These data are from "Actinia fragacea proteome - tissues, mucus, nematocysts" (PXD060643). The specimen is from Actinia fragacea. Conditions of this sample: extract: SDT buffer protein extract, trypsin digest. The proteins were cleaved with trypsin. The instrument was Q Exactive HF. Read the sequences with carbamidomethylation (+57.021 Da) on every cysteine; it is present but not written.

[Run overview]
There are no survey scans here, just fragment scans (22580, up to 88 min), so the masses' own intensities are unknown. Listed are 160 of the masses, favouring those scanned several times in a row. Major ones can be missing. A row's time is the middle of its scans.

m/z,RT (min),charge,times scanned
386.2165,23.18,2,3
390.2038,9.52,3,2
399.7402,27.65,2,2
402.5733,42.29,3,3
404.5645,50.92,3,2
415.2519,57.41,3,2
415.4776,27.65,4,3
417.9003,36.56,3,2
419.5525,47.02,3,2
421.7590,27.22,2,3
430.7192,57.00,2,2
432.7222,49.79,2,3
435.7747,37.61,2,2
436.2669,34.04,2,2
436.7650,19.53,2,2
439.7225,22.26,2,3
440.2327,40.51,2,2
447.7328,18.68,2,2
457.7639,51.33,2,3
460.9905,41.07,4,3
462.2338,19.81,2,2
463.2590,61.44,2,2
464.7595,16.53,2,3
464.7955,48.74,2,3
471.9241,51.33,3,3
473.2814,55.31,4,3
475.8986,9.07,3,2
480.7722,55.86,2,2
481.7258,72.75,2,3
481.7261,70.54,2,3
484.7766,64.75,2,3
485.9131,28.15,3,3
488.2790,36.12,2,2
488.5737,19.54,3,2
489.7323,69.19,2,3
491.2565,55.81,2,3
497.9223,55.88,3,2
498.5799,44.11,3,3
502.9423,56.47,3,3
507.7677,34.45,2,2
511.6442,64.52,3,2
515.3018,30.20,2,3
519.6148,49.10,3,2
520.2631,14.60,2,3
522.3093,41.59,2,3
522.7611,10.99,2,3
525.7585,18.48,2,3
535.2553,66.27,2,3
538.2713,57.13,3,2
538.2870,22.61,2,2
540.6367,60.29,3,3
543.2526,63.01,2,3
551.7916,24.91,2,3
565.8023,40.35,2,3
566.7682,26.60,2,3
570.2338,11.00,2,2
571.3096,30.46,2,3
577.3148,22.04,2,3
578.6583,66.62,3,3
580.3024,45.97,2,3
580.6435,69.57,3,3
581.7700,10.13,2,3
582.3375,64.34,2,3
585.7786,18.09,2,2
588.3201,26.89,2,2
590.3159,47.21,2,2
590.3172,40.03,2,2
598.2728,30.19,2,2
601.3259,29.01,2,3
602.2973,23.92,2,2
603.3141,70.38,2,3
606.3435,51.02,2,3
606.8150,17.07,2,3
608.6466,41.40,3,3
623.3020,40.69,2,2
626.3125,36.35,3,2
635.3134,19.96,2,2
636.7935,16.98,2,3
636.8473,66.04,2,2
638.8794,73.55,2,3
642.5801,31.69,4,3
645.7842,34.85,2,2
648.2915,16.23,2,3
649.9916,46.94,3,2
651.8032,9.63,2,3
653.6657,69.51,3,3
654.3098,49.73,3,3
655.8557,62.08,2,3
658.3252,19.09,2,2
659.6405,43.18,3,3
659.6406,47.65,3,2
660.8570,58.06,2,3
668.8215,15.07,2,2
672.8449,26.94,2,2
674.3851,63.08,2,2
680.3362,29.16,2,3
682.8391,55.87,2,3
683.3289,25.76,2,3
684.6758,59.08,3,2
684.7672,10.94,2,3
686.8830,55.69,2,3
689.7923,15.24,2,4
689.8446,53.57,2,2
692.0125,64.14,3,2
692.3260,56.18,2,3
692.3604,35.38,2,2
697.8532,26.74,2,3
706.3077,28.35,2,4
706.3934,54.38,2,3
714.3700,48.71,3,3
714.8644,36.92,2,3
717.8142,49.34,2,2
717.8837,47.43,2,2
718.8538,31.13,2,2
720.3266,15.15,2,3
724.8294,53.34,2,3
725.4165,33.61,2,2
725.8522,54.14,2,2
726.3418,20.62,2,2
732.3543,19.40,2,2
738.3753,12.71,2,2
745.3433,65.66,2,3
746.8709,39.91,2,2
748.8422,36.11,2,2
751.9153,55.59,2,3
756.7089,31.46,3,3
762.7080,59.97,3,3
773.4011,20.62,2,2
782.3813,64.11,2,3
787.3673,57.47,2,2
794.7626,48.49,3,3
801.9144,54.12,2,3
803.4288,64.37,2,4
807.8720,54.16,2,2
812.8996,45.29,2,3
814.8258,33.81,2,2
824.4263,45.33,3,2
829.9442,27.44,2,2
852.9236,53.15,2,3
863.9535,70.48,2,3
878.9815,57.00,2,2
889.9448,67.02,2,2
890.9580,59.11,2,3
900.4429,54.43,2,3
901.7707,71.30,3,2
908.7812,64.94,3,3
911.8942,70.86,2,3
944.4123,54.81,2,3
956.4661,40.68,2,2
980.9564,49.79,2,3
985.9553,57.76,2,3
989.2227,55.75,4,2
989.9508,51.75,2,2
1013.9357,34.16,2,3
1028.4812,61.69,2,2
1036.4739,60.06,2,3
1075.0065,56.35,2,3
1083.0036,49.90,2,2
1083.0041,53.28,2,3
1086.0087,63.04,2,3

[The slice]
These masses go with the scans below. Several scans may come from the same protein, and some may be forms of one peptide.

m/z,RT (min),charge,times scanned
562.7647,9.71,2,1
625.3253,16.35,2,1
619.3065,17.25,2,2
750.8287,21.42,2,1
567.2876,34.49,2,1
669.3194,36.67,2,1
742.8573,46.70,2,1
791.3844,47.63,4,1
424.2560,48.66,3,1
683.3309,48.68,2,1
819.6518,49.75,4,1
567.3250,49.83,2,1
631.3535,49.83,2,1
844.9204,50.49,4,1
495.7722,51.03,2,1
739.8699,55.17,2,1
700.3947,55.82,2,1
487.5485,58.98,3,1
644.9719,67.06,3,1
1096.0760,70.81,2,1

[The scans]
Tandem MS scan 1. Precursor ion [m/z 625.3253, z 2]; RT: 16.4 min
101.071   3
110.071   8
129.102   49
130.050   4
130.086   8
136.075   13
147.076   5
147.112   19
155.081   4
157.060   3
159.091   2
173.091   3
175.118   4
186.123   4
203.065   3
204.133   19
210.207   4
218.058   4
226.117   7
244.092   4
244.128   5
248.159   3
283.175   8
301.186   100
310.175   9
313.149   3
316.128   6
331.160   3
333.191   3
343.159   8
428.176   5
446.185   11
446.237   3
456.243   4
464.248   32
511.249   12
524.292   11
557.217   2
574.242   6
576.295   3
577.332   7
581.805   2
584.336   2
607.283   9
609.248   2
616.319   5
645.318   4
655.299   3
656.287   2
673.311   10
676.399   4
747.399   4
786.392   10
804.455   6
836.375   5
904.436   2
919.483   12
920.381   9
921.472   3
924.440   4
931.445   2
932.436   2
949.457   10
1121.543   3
Annotation: immonium Q 101.071, y1-H2O 129.102, y1-NH3 130.086, immonium Y 136.075, y1 147.112, internal PG 155.081, y2-H2O 186.123, b2 203.065, y2 204.133, internal DQ 244.092, internal DK 244.128, y3-H2O 283.175, y3 301.186, b3-H2O 313.149, b3 331.160, internal DQV 343.159, b4-H2O 428.176, b4 446.185, y4-H2O 446.237, internal DQVI 456.243, y4 464.248, y9²⁺ 524.292, b5-NH3 557.217, b5 574.242, y5 577.332, y10²⁺ 581.805, parent-H2O²⁺ 616.319, a6 645.318, b6-H2O 655.299, b6-NH3 656.287, b6 673.311, y6 676.399, b7 786.392, y7 804.455, y8 919.483, b8-H2O 931.445, b8-NH3 932.436, b8 949.457
Ranked matches:
1. SDKDQVIYPGK: high
From: Alanine--glyoxylate aminotransferase (LOC116301113, A0A6P8IH56, Actinia tenebrosa)

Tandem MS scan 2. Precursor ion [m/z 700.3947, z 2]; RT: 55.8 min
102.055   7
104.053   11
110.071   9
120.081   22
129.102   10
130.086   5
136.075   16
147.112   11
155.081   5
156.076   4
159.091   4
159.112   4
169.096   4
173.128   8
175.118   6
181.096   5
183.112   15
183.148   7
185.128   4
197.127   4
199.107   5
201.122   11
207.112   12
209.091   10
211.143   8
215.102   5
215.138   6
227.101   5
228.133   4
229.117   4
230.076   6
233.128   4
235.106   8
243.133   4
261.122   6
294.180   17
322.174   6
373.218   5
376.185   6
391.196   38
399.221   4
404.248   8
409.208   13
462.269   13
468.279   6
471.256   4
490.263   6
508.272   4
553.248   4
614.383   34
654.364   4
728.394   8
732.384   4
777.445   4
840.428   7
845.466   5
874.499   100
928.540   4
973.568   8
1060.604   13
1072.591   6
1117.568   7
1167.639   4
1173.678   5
Annotation: a1 102.055, y1-H2O 129.102, y1-NH3 130.086, immonium Y 136.075, y1 147.112, internal IS-CO 173.128, internal IS-H2O 183.112, internal PI-CO 183.148, internal VP 197.127, a2 199.107, internal IS 201.122, b2-H2O 209.091, internal PI 211.143, internal LT 215.138, b2 227.101, internal PY-CO 233.128, internal PY 261.122, b3-H2O 322.174, y4 404.248, b4-H2O 409.208, internal PLTGV 468.279, internal PYPL 471.256, b5-H2O 508.272, y6 614.383, y7 777.445, y8 874.499, y9 973.568, y10 1060.604, y11 1173.678
Ranked matches:
1. EPISVPYPLTGVK: high
From: Hemicentin-2-like (LOC116292694, A0A6P8HTE5, Actinia tenebrosa)

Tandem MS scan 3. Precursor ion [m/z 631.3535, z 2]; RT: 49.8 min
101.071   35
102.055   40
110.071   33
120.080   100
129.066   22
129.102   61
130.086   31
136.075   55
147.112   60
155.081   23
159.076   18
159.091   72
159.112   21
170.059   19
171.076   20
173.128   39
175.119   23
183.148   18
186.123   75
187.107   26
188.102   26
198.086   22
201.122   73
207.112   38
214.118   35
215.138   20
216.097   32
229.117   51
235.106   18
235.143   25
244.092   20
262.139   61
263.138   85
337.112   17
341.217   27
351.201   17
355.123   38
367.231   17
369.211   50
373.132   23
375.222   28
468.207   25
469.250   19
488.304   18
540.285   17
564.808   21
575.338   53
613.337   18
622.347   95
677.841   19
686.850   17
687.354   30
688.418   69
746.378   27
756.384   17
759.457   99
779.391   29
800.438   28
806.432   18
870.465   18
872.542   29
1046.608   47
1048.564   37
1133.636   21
Annotation: a1 101.071, y1-H2O 129.102, y1-NH3 130.086, y1 147.112, a2 188.102, b2-H2O 198.086, b2 216.097, y2 262.139, b4-NH3 373.132, y3 375.222, y4 488.304, y5 575.338, parent-H2O²⁺ 622.347, y6 688.418, b8-H2O 756.384, y7 759.457, y8 872.542, y10 1046.608, y11 1133.636
Ranked matches:
1. QSSSLALSLIDK: high
From: Hemicentin-2-like (LOC116292694, A0A6P8HTE5, Actinia tenebrosa)

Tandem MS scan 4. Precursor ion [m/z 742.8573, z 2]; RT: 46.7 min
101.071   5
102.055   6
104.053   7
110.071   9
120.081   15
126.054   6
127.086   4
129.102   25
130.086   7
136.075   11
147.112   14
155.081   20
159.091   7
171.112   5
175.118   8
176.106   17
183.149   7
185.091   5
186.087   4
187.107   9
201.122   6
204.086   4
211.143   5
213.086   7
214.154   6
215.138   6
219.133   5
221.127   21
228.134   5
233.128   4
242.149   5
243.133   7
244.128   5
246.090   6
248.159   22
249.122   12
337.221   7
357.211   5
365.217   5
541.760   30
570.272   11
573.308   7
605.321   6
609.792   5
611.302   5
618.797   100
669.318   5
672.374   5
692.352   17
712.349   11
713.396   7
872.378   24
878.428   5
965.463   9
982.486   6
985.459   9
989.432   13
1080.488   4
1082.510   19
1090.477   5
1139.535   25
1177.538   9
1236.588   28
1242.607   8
Annotation: immonium E 102.055, immonium F 120.081, internal PG-CO 127.086, y1-H2O 129.102, y1-NH3 130.086, y1 147.112, internal PG 155.081, internal PL-CO 183.149, internal PL 211.143, a2 221.127, y2 248.159, b2 249.122, internal PGPL 365.217, y9²⁺ 541.760, y10²⁺ 570.272, y11-H2O²⁺ 609.792, y5 611.302, y11²⁺ 618.797, y12²⁺ 669.318, y6 712.349, y7 872.378, y8 985.459, y9 1082.510, y10 1139.535, y11 1236.588
Ranked matches:
1. FTPGPLCTSFETK: high
From: Alanine--glyoxylate aminotransferase (LOC116301113, A0A6P8IH56, Actinia tenebrosa)

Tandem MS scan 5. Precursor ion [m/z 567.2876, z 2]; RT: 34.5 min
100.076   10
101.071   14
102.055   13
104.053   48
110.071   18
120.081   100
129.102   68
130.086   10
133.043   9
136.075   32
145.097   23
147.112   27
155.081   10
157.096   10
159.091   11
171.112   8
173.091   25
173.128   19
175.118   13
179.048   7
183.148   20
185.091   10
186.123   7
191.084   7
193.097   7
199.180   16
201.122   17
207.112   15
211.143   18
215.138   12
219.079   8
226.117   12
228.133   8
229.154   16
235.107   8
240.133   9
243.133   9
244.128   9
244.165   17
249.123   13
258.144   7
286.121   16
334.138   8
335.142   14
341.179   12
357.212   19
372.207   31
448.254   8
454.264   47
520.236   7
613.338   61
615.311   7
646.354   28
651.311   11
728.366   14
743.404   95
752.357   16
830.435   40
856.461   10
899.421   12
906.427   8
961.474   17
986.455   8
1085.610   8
Annotation: immonium M 104.053, immonium F 120.081, y1-H2O 129.102, y1-NH3 130.086, a2 145.097, y1 147.112, b2-H2O 155.081, b2 173.091, b3-H2O 286.121, y7²⁺ 372.207, y4 448.254, y6 646.354, y7 743.404, y8 830.435, y9 961.474
Ranked matches:
1. ATMSPPTGPFK: high
From: Hemicentin-2-like (LOC116292694, A0A6P8HTE5, Actinia tenebrosa)

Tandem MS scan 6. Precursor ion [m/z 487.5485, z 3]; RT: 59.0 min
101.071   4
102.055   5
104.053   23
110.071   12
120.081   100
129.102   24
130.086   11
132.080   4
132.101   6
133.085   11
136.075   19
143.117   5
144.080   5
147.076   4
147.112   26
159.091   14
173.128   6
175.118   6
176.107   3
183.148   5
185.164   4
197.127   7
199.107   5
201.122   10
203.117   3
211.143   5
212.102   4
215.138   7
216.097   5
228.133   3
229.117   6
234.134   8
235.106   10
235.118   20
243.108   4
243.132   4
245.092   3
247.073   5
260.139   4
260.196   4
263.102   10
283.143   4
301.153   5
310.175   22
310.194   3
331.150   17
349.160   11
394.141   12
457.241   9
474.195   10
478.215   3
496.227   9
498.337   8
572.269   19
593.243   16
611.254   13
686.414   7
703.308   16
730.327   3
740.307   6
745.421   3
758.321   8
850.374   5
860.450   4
Annotation: immonium M 104.053, immonium H 110.071, immonium F 120.081, y1-H2O 129.102, y1-NH3 130.086, immonium Y 136.075, y2-NH3²⁺ 147.076, y1 147.112, internal PN 212.102, internal FD-CO 235.106, b2 235.118, internal MD 247.073, internal FD 263.102, y2 310.175, b3-H2O 331.150, b3 349.160, internal DFM 394.141, y3 457.241, y7-H2O²⁺ 474.195, b4-H2O 478.215, b4 496.227, y4 572.269, b5-H2O 593.243, b5 611.254, y5 703.308, a6 730.327, b6-H2O 740.307, b6 758.321, y6 850.374
Ranked matches:
1. HPNFDFMDFYK: high
From: Alanine--glyoxylate aminotransferase (LOC116301113, A0A6P8IH56, Actinia tenebrosa)

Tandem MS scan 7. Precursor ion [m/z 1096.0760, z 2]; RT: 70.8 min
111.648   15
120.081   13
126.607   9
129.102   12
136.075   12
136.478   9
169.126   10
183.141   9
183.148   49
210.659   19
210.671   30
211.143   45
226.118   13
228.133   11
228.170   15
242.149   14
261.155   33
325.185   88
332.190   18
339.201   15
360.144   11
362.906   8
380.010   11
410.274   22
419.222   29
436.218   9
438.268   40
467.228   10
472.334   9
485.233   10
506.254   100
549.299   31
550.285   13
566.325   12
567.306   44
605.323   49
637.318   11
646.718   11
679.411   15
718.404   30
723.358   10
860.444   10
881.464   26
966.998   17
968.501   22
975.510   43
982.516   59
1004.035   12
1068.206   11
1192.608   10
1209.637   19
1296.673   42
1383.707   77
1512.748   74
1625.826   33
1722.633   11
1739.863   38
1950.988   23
Annotation: y1-H2O 129.102, immonium Y 136.075, internal IP-CO 183.148, internal IP 211.143, internal LN 228.133, b3 242.149, y2 261.155, internal PLN 325.185, y3 332.190, b4 339.201, y4 419.222, internal IPLN 438.268, y5 506.254, b6-NH3 549.299, b6 566.325, y6 605.323, b7 679.411, y7 718.404, y8 881.464, y18-NH3²⁺ 966.998, y18²⁺ 975.510, b10 982.516, b12-NH3 1192.608, b12 1209.637, y12 1296.673, y13 1383.707, y14 1512.748, y15 1625.826, y16 1739.863
Ranked matches:
1. GAIPLNLESSNITYLVSSANK: fairly high
From: Alanine--glyoxylate aminotransferase (LOC116301113, A0A6P8IH56, Actinia tenebrosa)

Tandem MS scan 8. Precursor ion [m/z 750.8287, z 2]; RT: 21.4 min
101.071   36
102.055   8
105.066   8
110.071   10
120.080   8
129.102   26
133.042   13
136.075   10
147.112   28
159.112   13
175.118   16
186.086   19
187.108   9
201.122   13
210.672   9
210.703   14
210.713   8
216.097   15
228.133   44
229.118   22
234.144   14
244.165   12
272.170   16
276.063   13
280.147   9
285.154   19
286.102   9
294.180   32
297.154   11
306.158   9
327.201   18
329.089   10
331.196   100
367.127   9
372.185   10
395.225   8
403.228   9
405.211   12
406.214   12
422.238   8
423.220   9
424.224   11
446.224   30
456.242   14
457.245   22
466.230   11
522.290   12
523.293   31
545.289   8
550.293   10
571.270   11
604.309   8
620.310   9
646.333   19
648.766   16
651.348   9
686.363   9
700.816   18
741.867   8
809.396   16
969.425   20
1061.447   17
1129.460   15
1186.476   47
Annotation: immonium Q 101.071, y1-H2O 129.102, immonium C(cam) 133.042, immonium Y 136.075, y1 147.112, a2 159.112, b2 187.108, y2 234.144, b3-H2O 297.154, y3 331.196, b4 372.185, y7²⁺ 405.211, y4 446.224, y5 545.289, y6 646.333, y11-H2O²⁺ 648.766, y7 809.396, y8 969.425, y9 1129.460, y10 1186.476
Ranked matches:
1. VSQGCCYTVDPSK: high
From: Calcium homeostasis modulator protein 5-like (LOC116301462, A0A6P8II93, Actinia tenebrosa)

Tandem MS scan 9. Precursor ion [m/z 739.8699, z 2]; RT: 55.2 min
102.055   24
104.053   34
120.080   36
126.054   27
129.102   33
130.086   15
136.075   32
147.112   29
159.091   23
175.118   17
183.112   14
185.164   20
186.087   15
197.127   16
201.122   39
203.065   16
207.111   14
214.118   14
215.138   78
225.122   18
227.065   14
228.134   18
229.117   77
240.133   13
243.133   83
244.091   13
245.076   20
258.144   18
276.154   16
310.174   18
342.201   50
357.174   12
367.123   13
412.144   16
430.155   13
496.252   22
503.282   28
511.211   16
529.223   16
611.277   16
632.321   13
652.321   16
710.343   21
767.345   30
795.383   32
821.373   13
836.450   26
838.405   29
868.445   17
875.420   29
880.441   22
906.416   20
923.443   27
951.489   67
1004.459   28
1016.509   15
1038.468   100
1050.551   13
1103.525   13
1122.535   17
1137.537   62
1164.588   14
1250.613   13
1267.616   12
Annotation: immonium E 102.055, y1-H2O 129.102, y1-NH3 130.086, immonium Y 136.075, y1 147.112, a2 201.122, b2 229.117, y2-H2O 258.144, y2 276.154, b3 342.201, internal ENL 357.174, y4 503.282, y5 632.321, y6 795.383, y7-NH3 906.416, y7 923.443, y8 1038.468, y9 1137.537, y10 1250.613
Ranked matches:
1. LDIVDQYENLEK: high
From: Alanine--glyoxylate aminotransferase (LOC116301113, A0A6P8IH56, Actinia tenebrosa)

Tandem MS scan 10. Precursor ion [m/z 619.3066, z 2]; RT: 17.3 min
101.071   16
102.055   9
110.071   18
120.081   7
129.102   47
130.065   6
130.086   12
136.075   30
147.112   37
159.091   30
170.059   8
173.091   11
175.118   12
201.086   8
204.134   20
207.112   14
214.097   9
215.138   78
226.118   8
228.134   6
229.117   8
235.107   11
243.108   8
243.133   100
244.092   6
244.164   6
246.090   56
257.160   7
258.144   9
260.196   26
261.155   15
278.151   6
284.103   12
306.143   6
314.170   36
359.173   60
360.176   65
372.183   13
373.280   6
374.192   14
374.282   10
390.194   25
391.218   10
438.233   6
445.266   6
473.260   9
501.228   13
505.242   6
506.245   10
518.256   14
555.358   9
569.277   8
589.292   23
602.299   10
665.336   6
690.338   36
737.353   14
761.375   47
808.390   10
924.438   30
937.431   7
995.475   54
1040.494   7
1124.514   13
Annotation: immonium Q 101.071, immonium E 102.055, y1-H2O 129.102, y1-NH3 130.086, immonium Y 136.075, y1 147.112, internal AT 173.091, internal EA 201.086, y2 204.134, internal AY-CO 207.112, a2 215.138, internal AY 235.107, b2 243.133, internal GEG 244.092, internal AYA 306.143, b3 314.170, y4-H2O 372.183, y4 390.194, y5-NH3 501.228, y5 518.256, y6 589.292, y7 690.338, y8 761.375, y9 924.438, y10 995.475, y11 1124.514
Ranked matches:
1. IEAYATAQGEGK: high
From: Calcium homeostasis modulator protein 5-like (LOC116301462, A0A6P8II93, Actinia tenebrosa)

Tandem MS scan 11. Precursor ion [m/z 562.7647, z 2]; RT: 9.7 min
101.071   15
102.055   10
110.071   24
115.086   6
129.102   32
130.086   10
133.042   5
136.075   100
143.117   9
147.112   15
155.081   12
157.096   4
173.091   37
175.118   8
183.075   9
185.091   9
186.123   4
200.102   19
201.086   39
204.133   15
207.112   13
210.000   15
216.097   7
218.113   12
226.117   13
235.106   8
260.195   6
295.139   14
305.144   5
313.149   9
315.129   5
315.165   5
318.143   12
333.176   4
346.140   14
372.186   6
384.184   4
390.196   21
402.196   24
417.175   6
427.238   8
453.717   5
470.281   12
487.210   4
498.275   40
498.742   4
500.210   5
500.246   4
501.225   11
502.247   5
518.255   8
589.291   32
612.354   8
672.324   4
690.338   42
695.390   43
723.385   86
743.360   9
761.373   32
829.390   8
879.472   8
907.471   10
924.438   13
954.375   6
Compared with scan 10, this peptide measures about 113.08 Da lighter. Recurring here: scan 10's y1, y2, y4, y5, y6, y7, y8 and y9. Moved by the same mass: that scan's b3 to 201.086 (b2 here).
Annotation: immonium Q 101.071, a1 102.055, y1-H2O 129.102, y1-NH3 130.086, immonium Y 136.075, y1 147.112, a2 173.091, b2-H2O 183.075, y2-H2O 186.123, internal AQ 200.102, b2 201.086, y2 204.133, internal AY-CO 207.112, internal AY 235.106, internal QGE 315.129, y3-H2O 315.165, y3 333.176, b3-H2O 346.140, y4-H2O 372.186, y4 390.196, b4-H2O 417.175, y9-H2O²⁺ 453.717, y5-H2O 500.246, y5-NH3 501.225, y5 518.255, y6 589.291, y7-H2O 672.324, y7 690.338, y8-H2O 743.360, y8 761.373, y9 924.438
Ranked matches:
1. EAYATAQGEGK: high
From: Calcium homeostasis modulator protein 5-like (LOC116301462, A0A6P8II93, Actinia tenebrosa)

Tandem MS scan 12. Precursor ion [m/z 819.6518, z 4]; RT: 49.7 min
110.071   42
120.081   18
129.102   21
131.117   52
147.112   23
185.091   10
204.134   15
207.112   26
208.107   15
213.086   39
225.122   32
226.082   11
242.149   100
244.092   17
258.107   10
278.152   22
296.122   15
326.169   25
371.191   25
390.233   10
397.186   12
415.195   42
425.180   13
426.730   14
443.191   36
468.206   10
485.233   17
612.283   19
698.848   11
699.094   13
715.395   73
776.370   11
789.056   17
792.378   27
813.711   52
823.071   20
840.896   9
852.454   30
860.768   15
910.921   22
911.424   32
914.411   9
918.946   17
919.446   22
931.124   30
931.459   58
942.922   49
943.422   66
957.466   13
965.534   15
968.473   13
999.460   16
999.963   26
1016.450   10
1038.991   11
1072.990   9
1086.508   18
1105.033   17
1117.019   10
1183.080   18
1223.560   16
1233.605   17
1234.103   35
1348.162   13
Annotation: immonium H 110.071, y1-H2O 129.102, y1 147.112, y2 204.134, b2-NH3 225.122, b2 242.149, internal PDL 326.169, b3 371.191, y4 390.233, y8²⁺ 426.730, b4-NH3 468.206, b4 485.233, y7 715.395, y22³⁺ 789.056, b7-H2O 792.378, y8 852.454, y17²⁺ 918.946, y17²⁺ iso1 919.446, y26³⁺ 931.124, y26³⁺ iso1 931.459, y9 965.534, b9 968.473, y20²⁺ 1105.033, y22²⁺ 1183.080, y23²⁺ 1233.605, y23²⁺ iso1 1234.103
Ranked matches:
1. LQENPDLTGVCIVHCETSTGVIHPVESVGK: fairly high
From: Alanine--glyoxylate aminotransferase (LOC116301113, A0A6P8IH56, Actinia tenebrosa)

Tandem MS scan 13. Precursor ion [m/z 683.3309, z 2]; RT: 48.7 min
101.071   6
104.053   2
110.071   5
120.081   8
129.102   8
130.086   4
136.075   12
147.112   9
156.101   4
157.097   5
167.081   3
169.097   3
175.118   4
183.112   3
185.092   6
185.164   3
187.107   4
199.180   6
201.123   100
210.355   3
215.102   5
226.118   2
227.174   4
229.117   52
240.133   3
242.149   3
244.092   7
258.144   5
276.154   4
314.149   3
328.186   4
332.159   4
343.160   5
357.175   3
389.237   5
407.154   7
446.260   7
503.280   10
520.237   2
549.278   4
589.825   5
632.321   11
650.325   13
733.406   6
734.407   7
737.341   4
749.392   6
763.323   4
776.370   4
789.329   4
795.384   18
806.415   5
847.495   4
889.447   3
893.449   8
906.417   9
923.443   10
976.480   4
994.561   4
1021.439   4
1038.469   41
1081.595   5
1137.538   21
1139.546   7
Relative to scan 9, the neutral mass is about 113.08 Da lighter. Recurring here: that scan's y1, y2, y4, y5, y6, y7, y8 and y9. Moved by the same mass: that scan's b3 to 229.117 (b2 here).
Annotation: immonium Q 101.071, y1-H2O 129.102, y1-NH3 130.086, immonium Y 136.075, y1 147.112, internal VD-CO 187.107, a2 201.123, internal VD 215.102, b2 229.117, internal DQ 244.092, y2-H2O 258.144, y2 276.154, b3 328.186, internal VDQ 343.160, internal ENL 357.175, y3 389.237, internal DQY 407.154, y4 503.280, internal YENL 520.237, y5 632.321, y6 795.384, y7-NH3 906.417, y7 923.443, y8-NH3 1021.439, y8 1038.469, y9 1137.538
Ranked matches:
1. DIVDQYENLEK: high
From: Alanine--glyoxylate aminotransferase (LOC116301113, A0A6P8IH56, Actinia tenebrosa)

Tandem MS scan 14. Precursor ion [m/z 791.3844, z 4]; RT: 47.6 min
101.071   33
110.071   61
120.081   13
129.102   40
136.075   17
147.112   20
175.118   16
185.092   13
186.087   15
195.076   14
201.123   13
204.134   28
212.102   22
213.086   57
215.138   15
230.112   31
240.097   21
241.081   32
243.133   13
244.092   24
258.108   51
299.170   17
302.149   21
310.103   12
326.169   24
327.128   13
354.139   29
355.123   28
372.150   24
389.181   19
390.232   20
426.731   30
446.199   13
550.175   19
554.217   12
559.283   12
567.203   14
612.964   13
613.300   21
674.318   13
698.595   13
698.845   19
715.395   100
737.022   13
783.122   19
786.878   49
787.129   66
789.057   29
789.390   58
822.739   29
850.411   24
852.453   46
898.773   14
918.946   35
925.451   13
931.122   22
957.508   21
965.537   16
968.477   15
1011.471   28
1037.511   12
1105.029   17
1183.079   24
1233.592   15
Against scan 12, this peptide measures about 113.07 Da lighter. The peaks in common include that scan's y8²⁺, y9, y17²⁺, y20²⁺, y22²⁺, y22³⁺, y23²⁺ and y26³⁺.
Annotation: a1 101.071, immonium H 110.071, y1-H2O 129.102, y1 147.112, internal PD-CO 185.092, y2 204.134, internal NP 212.102, internal PD 213.086, internal LT 215.138, a2 230.112, b2-H2O 240.097, b2-NH3 241.081, internal EN 244.092, b2 258.108, internal PDL 326.169, internal NPD 327.128, b3-H2O 354.139, b3-NH3 355.123, b3 372.150, y4 390.232, y8²⁺ 426.731, b5-NH3 567.203, y17³⁺ 612.964, y17³⁺ iso1 613.300, y26⁴⁺ 698.595, y26⁴⁺ iso1 698.845, y7 715.395, y20³⁺ 737.022, parent-H2O⁴⁺ 786.878, parent-NH3⁴⁺ 787.129, y22³⁺ 789.057, y22³⁺ iso1 789.390, y23³⁺ 822.739, y16²⁺ 850.411, y8 852.453, y25³⁺ 898.773, y17²⁺ 918.946, y26³⁺ 931.122, y9 965.537, y18²⁺ 968.477, y20²⁺ 1105.029, y22²⁺ 1183.079, y23²⁺ 1233.592
Ranked matches:
1. QENPDLTGVCIVHCETSTGVIHPVESVGK: high
From: Alanine--glyoxylate aminotransferase (LOC116301113, A0A6P8IH56, Actinia tenebrosa)

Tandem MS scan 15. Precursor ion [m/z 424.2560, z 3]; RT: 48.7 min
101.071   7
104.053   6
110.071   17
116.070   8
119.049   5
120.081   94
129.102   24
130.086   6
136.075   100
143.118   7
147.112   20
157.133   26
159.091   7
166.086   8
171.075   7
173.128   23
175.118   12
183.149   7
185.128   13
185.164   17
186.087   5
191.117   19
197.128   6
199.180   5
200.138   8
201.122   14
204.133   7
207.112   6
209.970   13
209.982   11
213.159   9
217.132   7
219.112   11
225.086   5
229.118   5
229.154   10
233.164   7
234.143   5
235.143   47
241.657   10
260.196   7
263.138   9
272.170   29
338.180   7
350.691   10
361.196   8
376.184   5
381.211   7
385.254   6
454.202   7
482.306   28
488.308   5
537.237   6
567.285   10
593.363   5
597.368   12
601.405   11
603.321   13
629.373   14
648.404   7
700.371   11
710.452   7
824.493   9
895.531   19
Annotation: immonium H 110.071, y1-H2O 129.102, y1-NH3 130.086, immonium Y 136.075, y1 147.112, a2 235.143, y2 260.196, b2 263.138, internal ISH 338.180, y5 597.368, y6 710.452, y7 824.493, y8 895.531
Ranked matches:
1. YVIANISHLLK: high
From: Alanine--glyoxylate aminotransferase (LOC116301113, A0A6P8IH56, Actinia tenebrosa)

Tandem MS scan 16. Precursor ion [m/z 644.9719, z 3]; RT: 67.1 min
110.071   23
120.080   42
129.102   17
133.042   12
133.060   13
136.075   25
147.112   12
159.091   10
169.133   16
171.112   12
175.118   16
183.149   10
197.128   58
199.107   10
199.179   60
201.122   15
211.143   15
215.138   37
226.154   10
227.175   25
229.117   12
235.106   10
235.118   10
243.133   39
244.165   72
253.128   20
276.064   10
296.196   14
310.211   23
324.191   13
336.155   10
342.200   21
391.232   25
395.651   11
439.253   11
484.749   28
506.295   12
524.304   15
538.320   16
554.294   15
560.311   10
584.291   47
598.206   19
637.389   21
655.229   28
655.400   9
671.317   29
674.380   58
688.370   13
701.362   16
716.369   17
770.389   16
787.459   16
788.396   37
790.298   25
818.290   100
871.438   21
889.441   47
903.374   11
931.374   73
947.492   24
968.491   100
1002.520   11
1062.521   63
Annotation: immonium H 110.071, immonium F 120.080, y1-H2O 129.102, immonium Y 136.075, y1 147.112, y2-H2O 226.154, y2 244.165, internal TSF 336.155, y3 391.232, y4 554.294, b5 598.206, b6 655.229, y5 701.362, y6-H2O 770.389, y6 788.396, a7 790.298, b7 818.290, y7-H2O 871.438, y7 889.441, a8 903.374, b8 931.374, y8 1002.520
Ranked matches:
1. DDTHEGYIITSFYFPK: high
From: Alanine--glyoxylate aminotransferase (LOC116301113, A0A6P8IH56, Actinia tenebrosa)

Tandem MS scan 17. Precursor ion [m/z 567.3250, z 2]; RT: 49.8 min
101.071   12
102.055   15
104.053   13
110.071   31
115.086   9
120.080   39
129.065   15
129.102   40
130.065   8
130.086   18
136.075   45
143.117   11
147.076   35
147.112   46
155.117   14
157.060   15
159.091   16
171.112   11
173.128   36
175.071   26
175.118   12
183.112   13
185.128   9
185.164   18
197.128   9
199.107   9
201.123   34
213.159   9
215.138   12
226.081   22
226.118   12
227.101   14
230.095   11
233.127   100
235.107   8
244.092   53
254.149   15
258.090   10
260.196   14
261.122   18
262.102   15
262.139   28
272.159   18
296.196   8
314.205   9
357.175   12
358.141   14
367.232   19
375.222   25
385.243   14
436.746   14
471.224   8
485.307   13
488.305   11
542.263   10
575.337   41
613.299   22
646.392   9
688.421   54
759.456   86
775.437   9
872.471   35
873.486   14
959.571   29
Relative to scan 3, the neutral mass is about 128.06 Da lighter. The peaks in common include that scan's y1, y2, y3, y4, y5, y6 and y7.
Annotation: y1-H2O 129.102, y1-NH3 130.086, a2 147.076, y1 147.112, b2-H2O 157.060, b2 175.071, b3-H2O 244.092, internal SLA-H2O 254.149, b3 262.102, y2 262.139, internal SLA 272.159, internal LSL-H2O 296.196, internal LSL 314.205, b4-H2O 357.175, y3 375.222, internal SLAL 385.243, y4 488.305, y5 575.337, y6 688.421, y7 759.456, y9 959.571
Ranked matches:
1. SSSLALSLIDK: high
From: Hemicentin-2-like (LOC116292694, A0A6P8HTE5, Actinia tenebrosa)

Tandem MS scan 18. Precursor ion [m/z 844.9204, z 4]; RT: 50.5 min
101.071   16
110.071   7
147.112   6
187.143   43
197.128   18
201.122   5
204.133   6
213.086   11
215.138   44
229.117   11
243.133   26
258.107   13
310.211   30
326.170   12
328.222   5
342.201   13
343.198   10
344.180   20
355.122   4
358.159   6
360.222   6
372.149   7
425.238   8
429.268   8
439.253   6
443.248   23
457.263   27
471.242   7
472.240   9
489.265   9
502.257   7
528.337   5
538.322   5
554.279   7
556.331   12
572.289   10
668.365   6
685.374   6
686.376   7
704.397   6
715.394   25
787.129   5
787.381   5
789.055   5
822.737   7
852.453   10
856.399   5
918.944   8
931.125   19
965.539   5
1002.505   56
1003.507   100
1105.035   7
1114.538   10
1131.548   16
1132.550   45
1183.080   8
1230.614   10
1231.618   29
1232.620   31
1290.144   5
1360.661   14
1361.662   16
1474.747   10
Compared with scan 12, the neutral mass is about 101.07 Da heavier. Recurring here: scan 12's y7, y8, y9, y17²⁺, y20²⁺, y22²⁺, y22³⁺ and y26³⁺.
Annotation: immonium Q 101.071, immonium H 110.071, y1 147.112, a2 187.143, b2-H2O 197.128, y2 204.133, b2 215.138, b3-NH3 326.170, b3 343.198, internal QEN 372.149, b4 472.240, y7 715.394, y22³⁺ 789.055, y23³⁺ 822.737, y8 852.453, y17²⁺ 918.944, y26³⁺ 931.125, y9 965.539, y20²⁺ 1105.035, y22²⁺ 1183.080, y24²⁺ 1290.144
Ranked matches:
1. TLQENPDLTGVCIVHCETSTGVIHPVESVGK: fairly high
From: Alanine--glyoxylate aminotransferase (LOC116301113, A0A6P8IH56, Actinia tenebrosa)

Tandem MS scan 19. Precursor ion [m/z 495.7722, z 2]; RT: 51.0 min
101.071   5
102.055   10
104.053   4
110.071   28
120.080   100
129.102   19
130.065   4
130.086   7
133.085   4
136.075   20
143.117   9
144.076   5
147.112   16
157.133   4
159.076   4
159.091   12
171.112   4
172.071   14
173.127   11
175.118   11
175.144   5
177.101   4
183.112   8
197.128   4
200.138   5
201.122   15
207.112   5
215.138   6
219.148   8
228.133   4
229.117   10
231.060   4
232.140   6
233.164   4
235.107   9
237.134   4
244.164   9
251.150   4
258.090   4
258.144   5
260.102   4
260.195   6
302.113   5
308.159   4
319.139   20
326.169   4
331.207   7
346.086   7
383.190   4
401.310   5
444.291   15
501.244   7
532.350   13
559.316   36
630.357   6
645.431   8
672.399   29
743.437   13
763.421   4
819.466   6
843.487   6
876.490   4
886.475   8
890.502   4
Annotation: immonium F 120.080, a2 144.076, b2 172.071, y1 175.118, internal ID-CO 201.122, internal ID 229.117, y2 232.140, b3-NH3 302.113, b3 319.139, y3 331.207, y4 444.291, y5 559.316, y6 672.399, y7 819.466, y8 876.490
Ranked matches:
1. NGFIDLVGR: high
From: Cysteine synthase 1 (LOC116306710, A0A6P8J5B4, Actinia tenebrosa)

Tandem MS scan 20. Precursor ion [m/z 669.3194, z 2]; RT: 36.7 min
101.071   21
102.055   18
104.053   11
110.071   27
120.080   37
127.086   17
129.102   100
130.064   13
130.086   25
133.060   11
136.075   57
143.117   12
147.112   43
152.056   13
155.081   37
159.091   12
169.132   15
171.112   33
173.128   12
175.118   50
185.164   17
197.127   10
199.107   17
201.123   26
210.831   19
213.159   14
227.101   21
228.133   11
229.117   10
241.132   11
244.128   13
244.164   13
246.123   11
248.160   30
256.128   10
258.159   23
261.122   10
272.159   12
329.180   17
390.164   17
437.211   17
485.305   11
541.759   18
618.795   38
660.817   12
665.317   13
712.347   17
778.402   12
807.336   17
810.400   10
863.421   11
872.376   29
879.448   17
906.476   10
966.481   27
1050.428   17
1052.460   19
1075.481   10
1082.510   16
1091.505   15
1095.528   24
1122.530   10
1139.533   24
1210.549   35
Against scan 4, this peptide measures about 147.08 Da lighter. The peaks in common include scan 4's y1, y2, y6, y7, y9, y9²⁺, y10 and y11²⁺.
Annotation: immonium E 102.055, immonium F 120.080, y1-H2O 129.102, y1-NH3 130.086, y1 147.112, a2 171.112, b2 199.107, a3 228.133, y2 248.160, b3 256.128, y9²⁺ 541.759, y11²⁺ 618.795, y6 712.347, y7 872.376, y9 1082.510, y10 1139.533
Ranked matches:
1. TPGPLCTSFETK: fairly high
From: Alanine--glyoxylate aminotransferase (LOC116301113, A0A6P8IH56, Actinia tenebrosa)

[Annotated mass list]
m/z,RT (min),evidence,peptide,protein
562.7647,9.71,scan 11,EAYATAQGEGK,Calcium homeostasis modulator protein 5-like (A0A6P8II93)
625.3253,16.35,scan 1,SDKDQVIYPGK,Alanine--glyoxylate aminotransferase (A0A6P8IH56)
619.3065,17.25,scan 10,IEAYATAQGEGK,Calcium homeostasis modulator protein 5-like (A0A6P8II93)
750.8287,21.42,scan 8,VSQGCCYTVDPSK,Calcium homeostasis modulator protein 5-like (A0A6P8II93)
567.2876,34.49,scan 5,ATMSPPTGPFK,Hemicentin-2-like (A0A6P8HTE5)
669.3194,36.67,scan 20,TPGPLCTSFETK,Alanine--glyoxylate aminotransferase (A0A6P8IH56)
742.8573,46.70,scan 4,FTPGPLCTSFETK,Alanine--glyoxylate aminotransferase (A0A6P8IH56)
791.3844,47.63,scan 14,QENPDLTGVCIVHCETSTGVIHPVESVGK,Alanine--glyoxylate aminotransferase (A0A6P8IH56)
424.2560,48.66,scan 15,YVIANISHLLK,Alanine--glyoxylate aminotransferase (A0A6P8IH56)
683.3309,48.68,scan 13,DIVDQYENLEK,Alanine--glyoxylate aminotransferase (A0A6P8IH56)
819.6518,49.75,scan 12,LQENPDLTGVCIVHCETSTGVIHPVESVGK,Alanine--glyoxylate aminotransferase (A0A6P8IH56)
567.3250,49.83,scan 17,SSSLALSLIDK,Hemicentin-2-like (A0A6P8HTE5)
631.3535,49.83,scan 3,QSSSLALSLIDK,Hemicentin-2-like (A0A6P8HTE5)
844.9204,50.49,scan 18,TLQENPDLTGVCIVHCETSTGVIHPVESVGK,Alanine--glyoxylate aminotransferase (A0A6P8IH56)
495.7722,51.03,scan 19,NGFIDLVGR,Cysteine synthase 1 (A0A6P8J5B4)
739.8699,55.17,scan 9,LDIVDQYENLEK,Alanine--glyoxylate aminotransferase (A0A6P8IH56)
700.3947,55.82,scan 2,EPISVPYPLTGVK,Hemicentin-2-like (A0A6P8HTE5)
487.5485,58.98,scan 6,HPNFDFMDFYK,Alanine--glyoxylate aminotransferase (A0A6P8IH56)
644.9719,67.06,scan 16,DDTHEGYIITSFYFPK,Alanine--glyoxylate aminotransferase (A0A6P8IH56)
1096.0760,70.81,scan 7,GAIPLNLESSNITYLVSSANK,Alanine--glyoxylate aminotransferase (A0A6P8IH56)

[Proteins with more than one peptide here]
- Scans 1, 4, 6, 7, 9, 12, 13, 14, 15, 16, 18 and 20: 12 peptides of Alanine--glyoxylate aminotransferase (LOC116301113, A0A6P8IH56, Actinia tenebrosa). These scans cover residues 55-67, 173-203, 223-243, 253-263, 273-284, 341-367 and 370-380 of its 422 residues.
- Scans 2, 3, 5 and 17: 4 peptides of Hemicentin-2-like (LOC116292694, A0A6P8HTE5, Actinia tenebrosa). These scans cover residues 461-473, 487-498 and 521-531 of its 659 residues.
- Scans 8, 10 and 11: 3 peptides of Calcium homeostasis modulator protein 5-like (LOC116301462, A0A6P8II93, Actinia tenebrosa). These scans cover residues 81-93 and 226-237 of its 367 residues.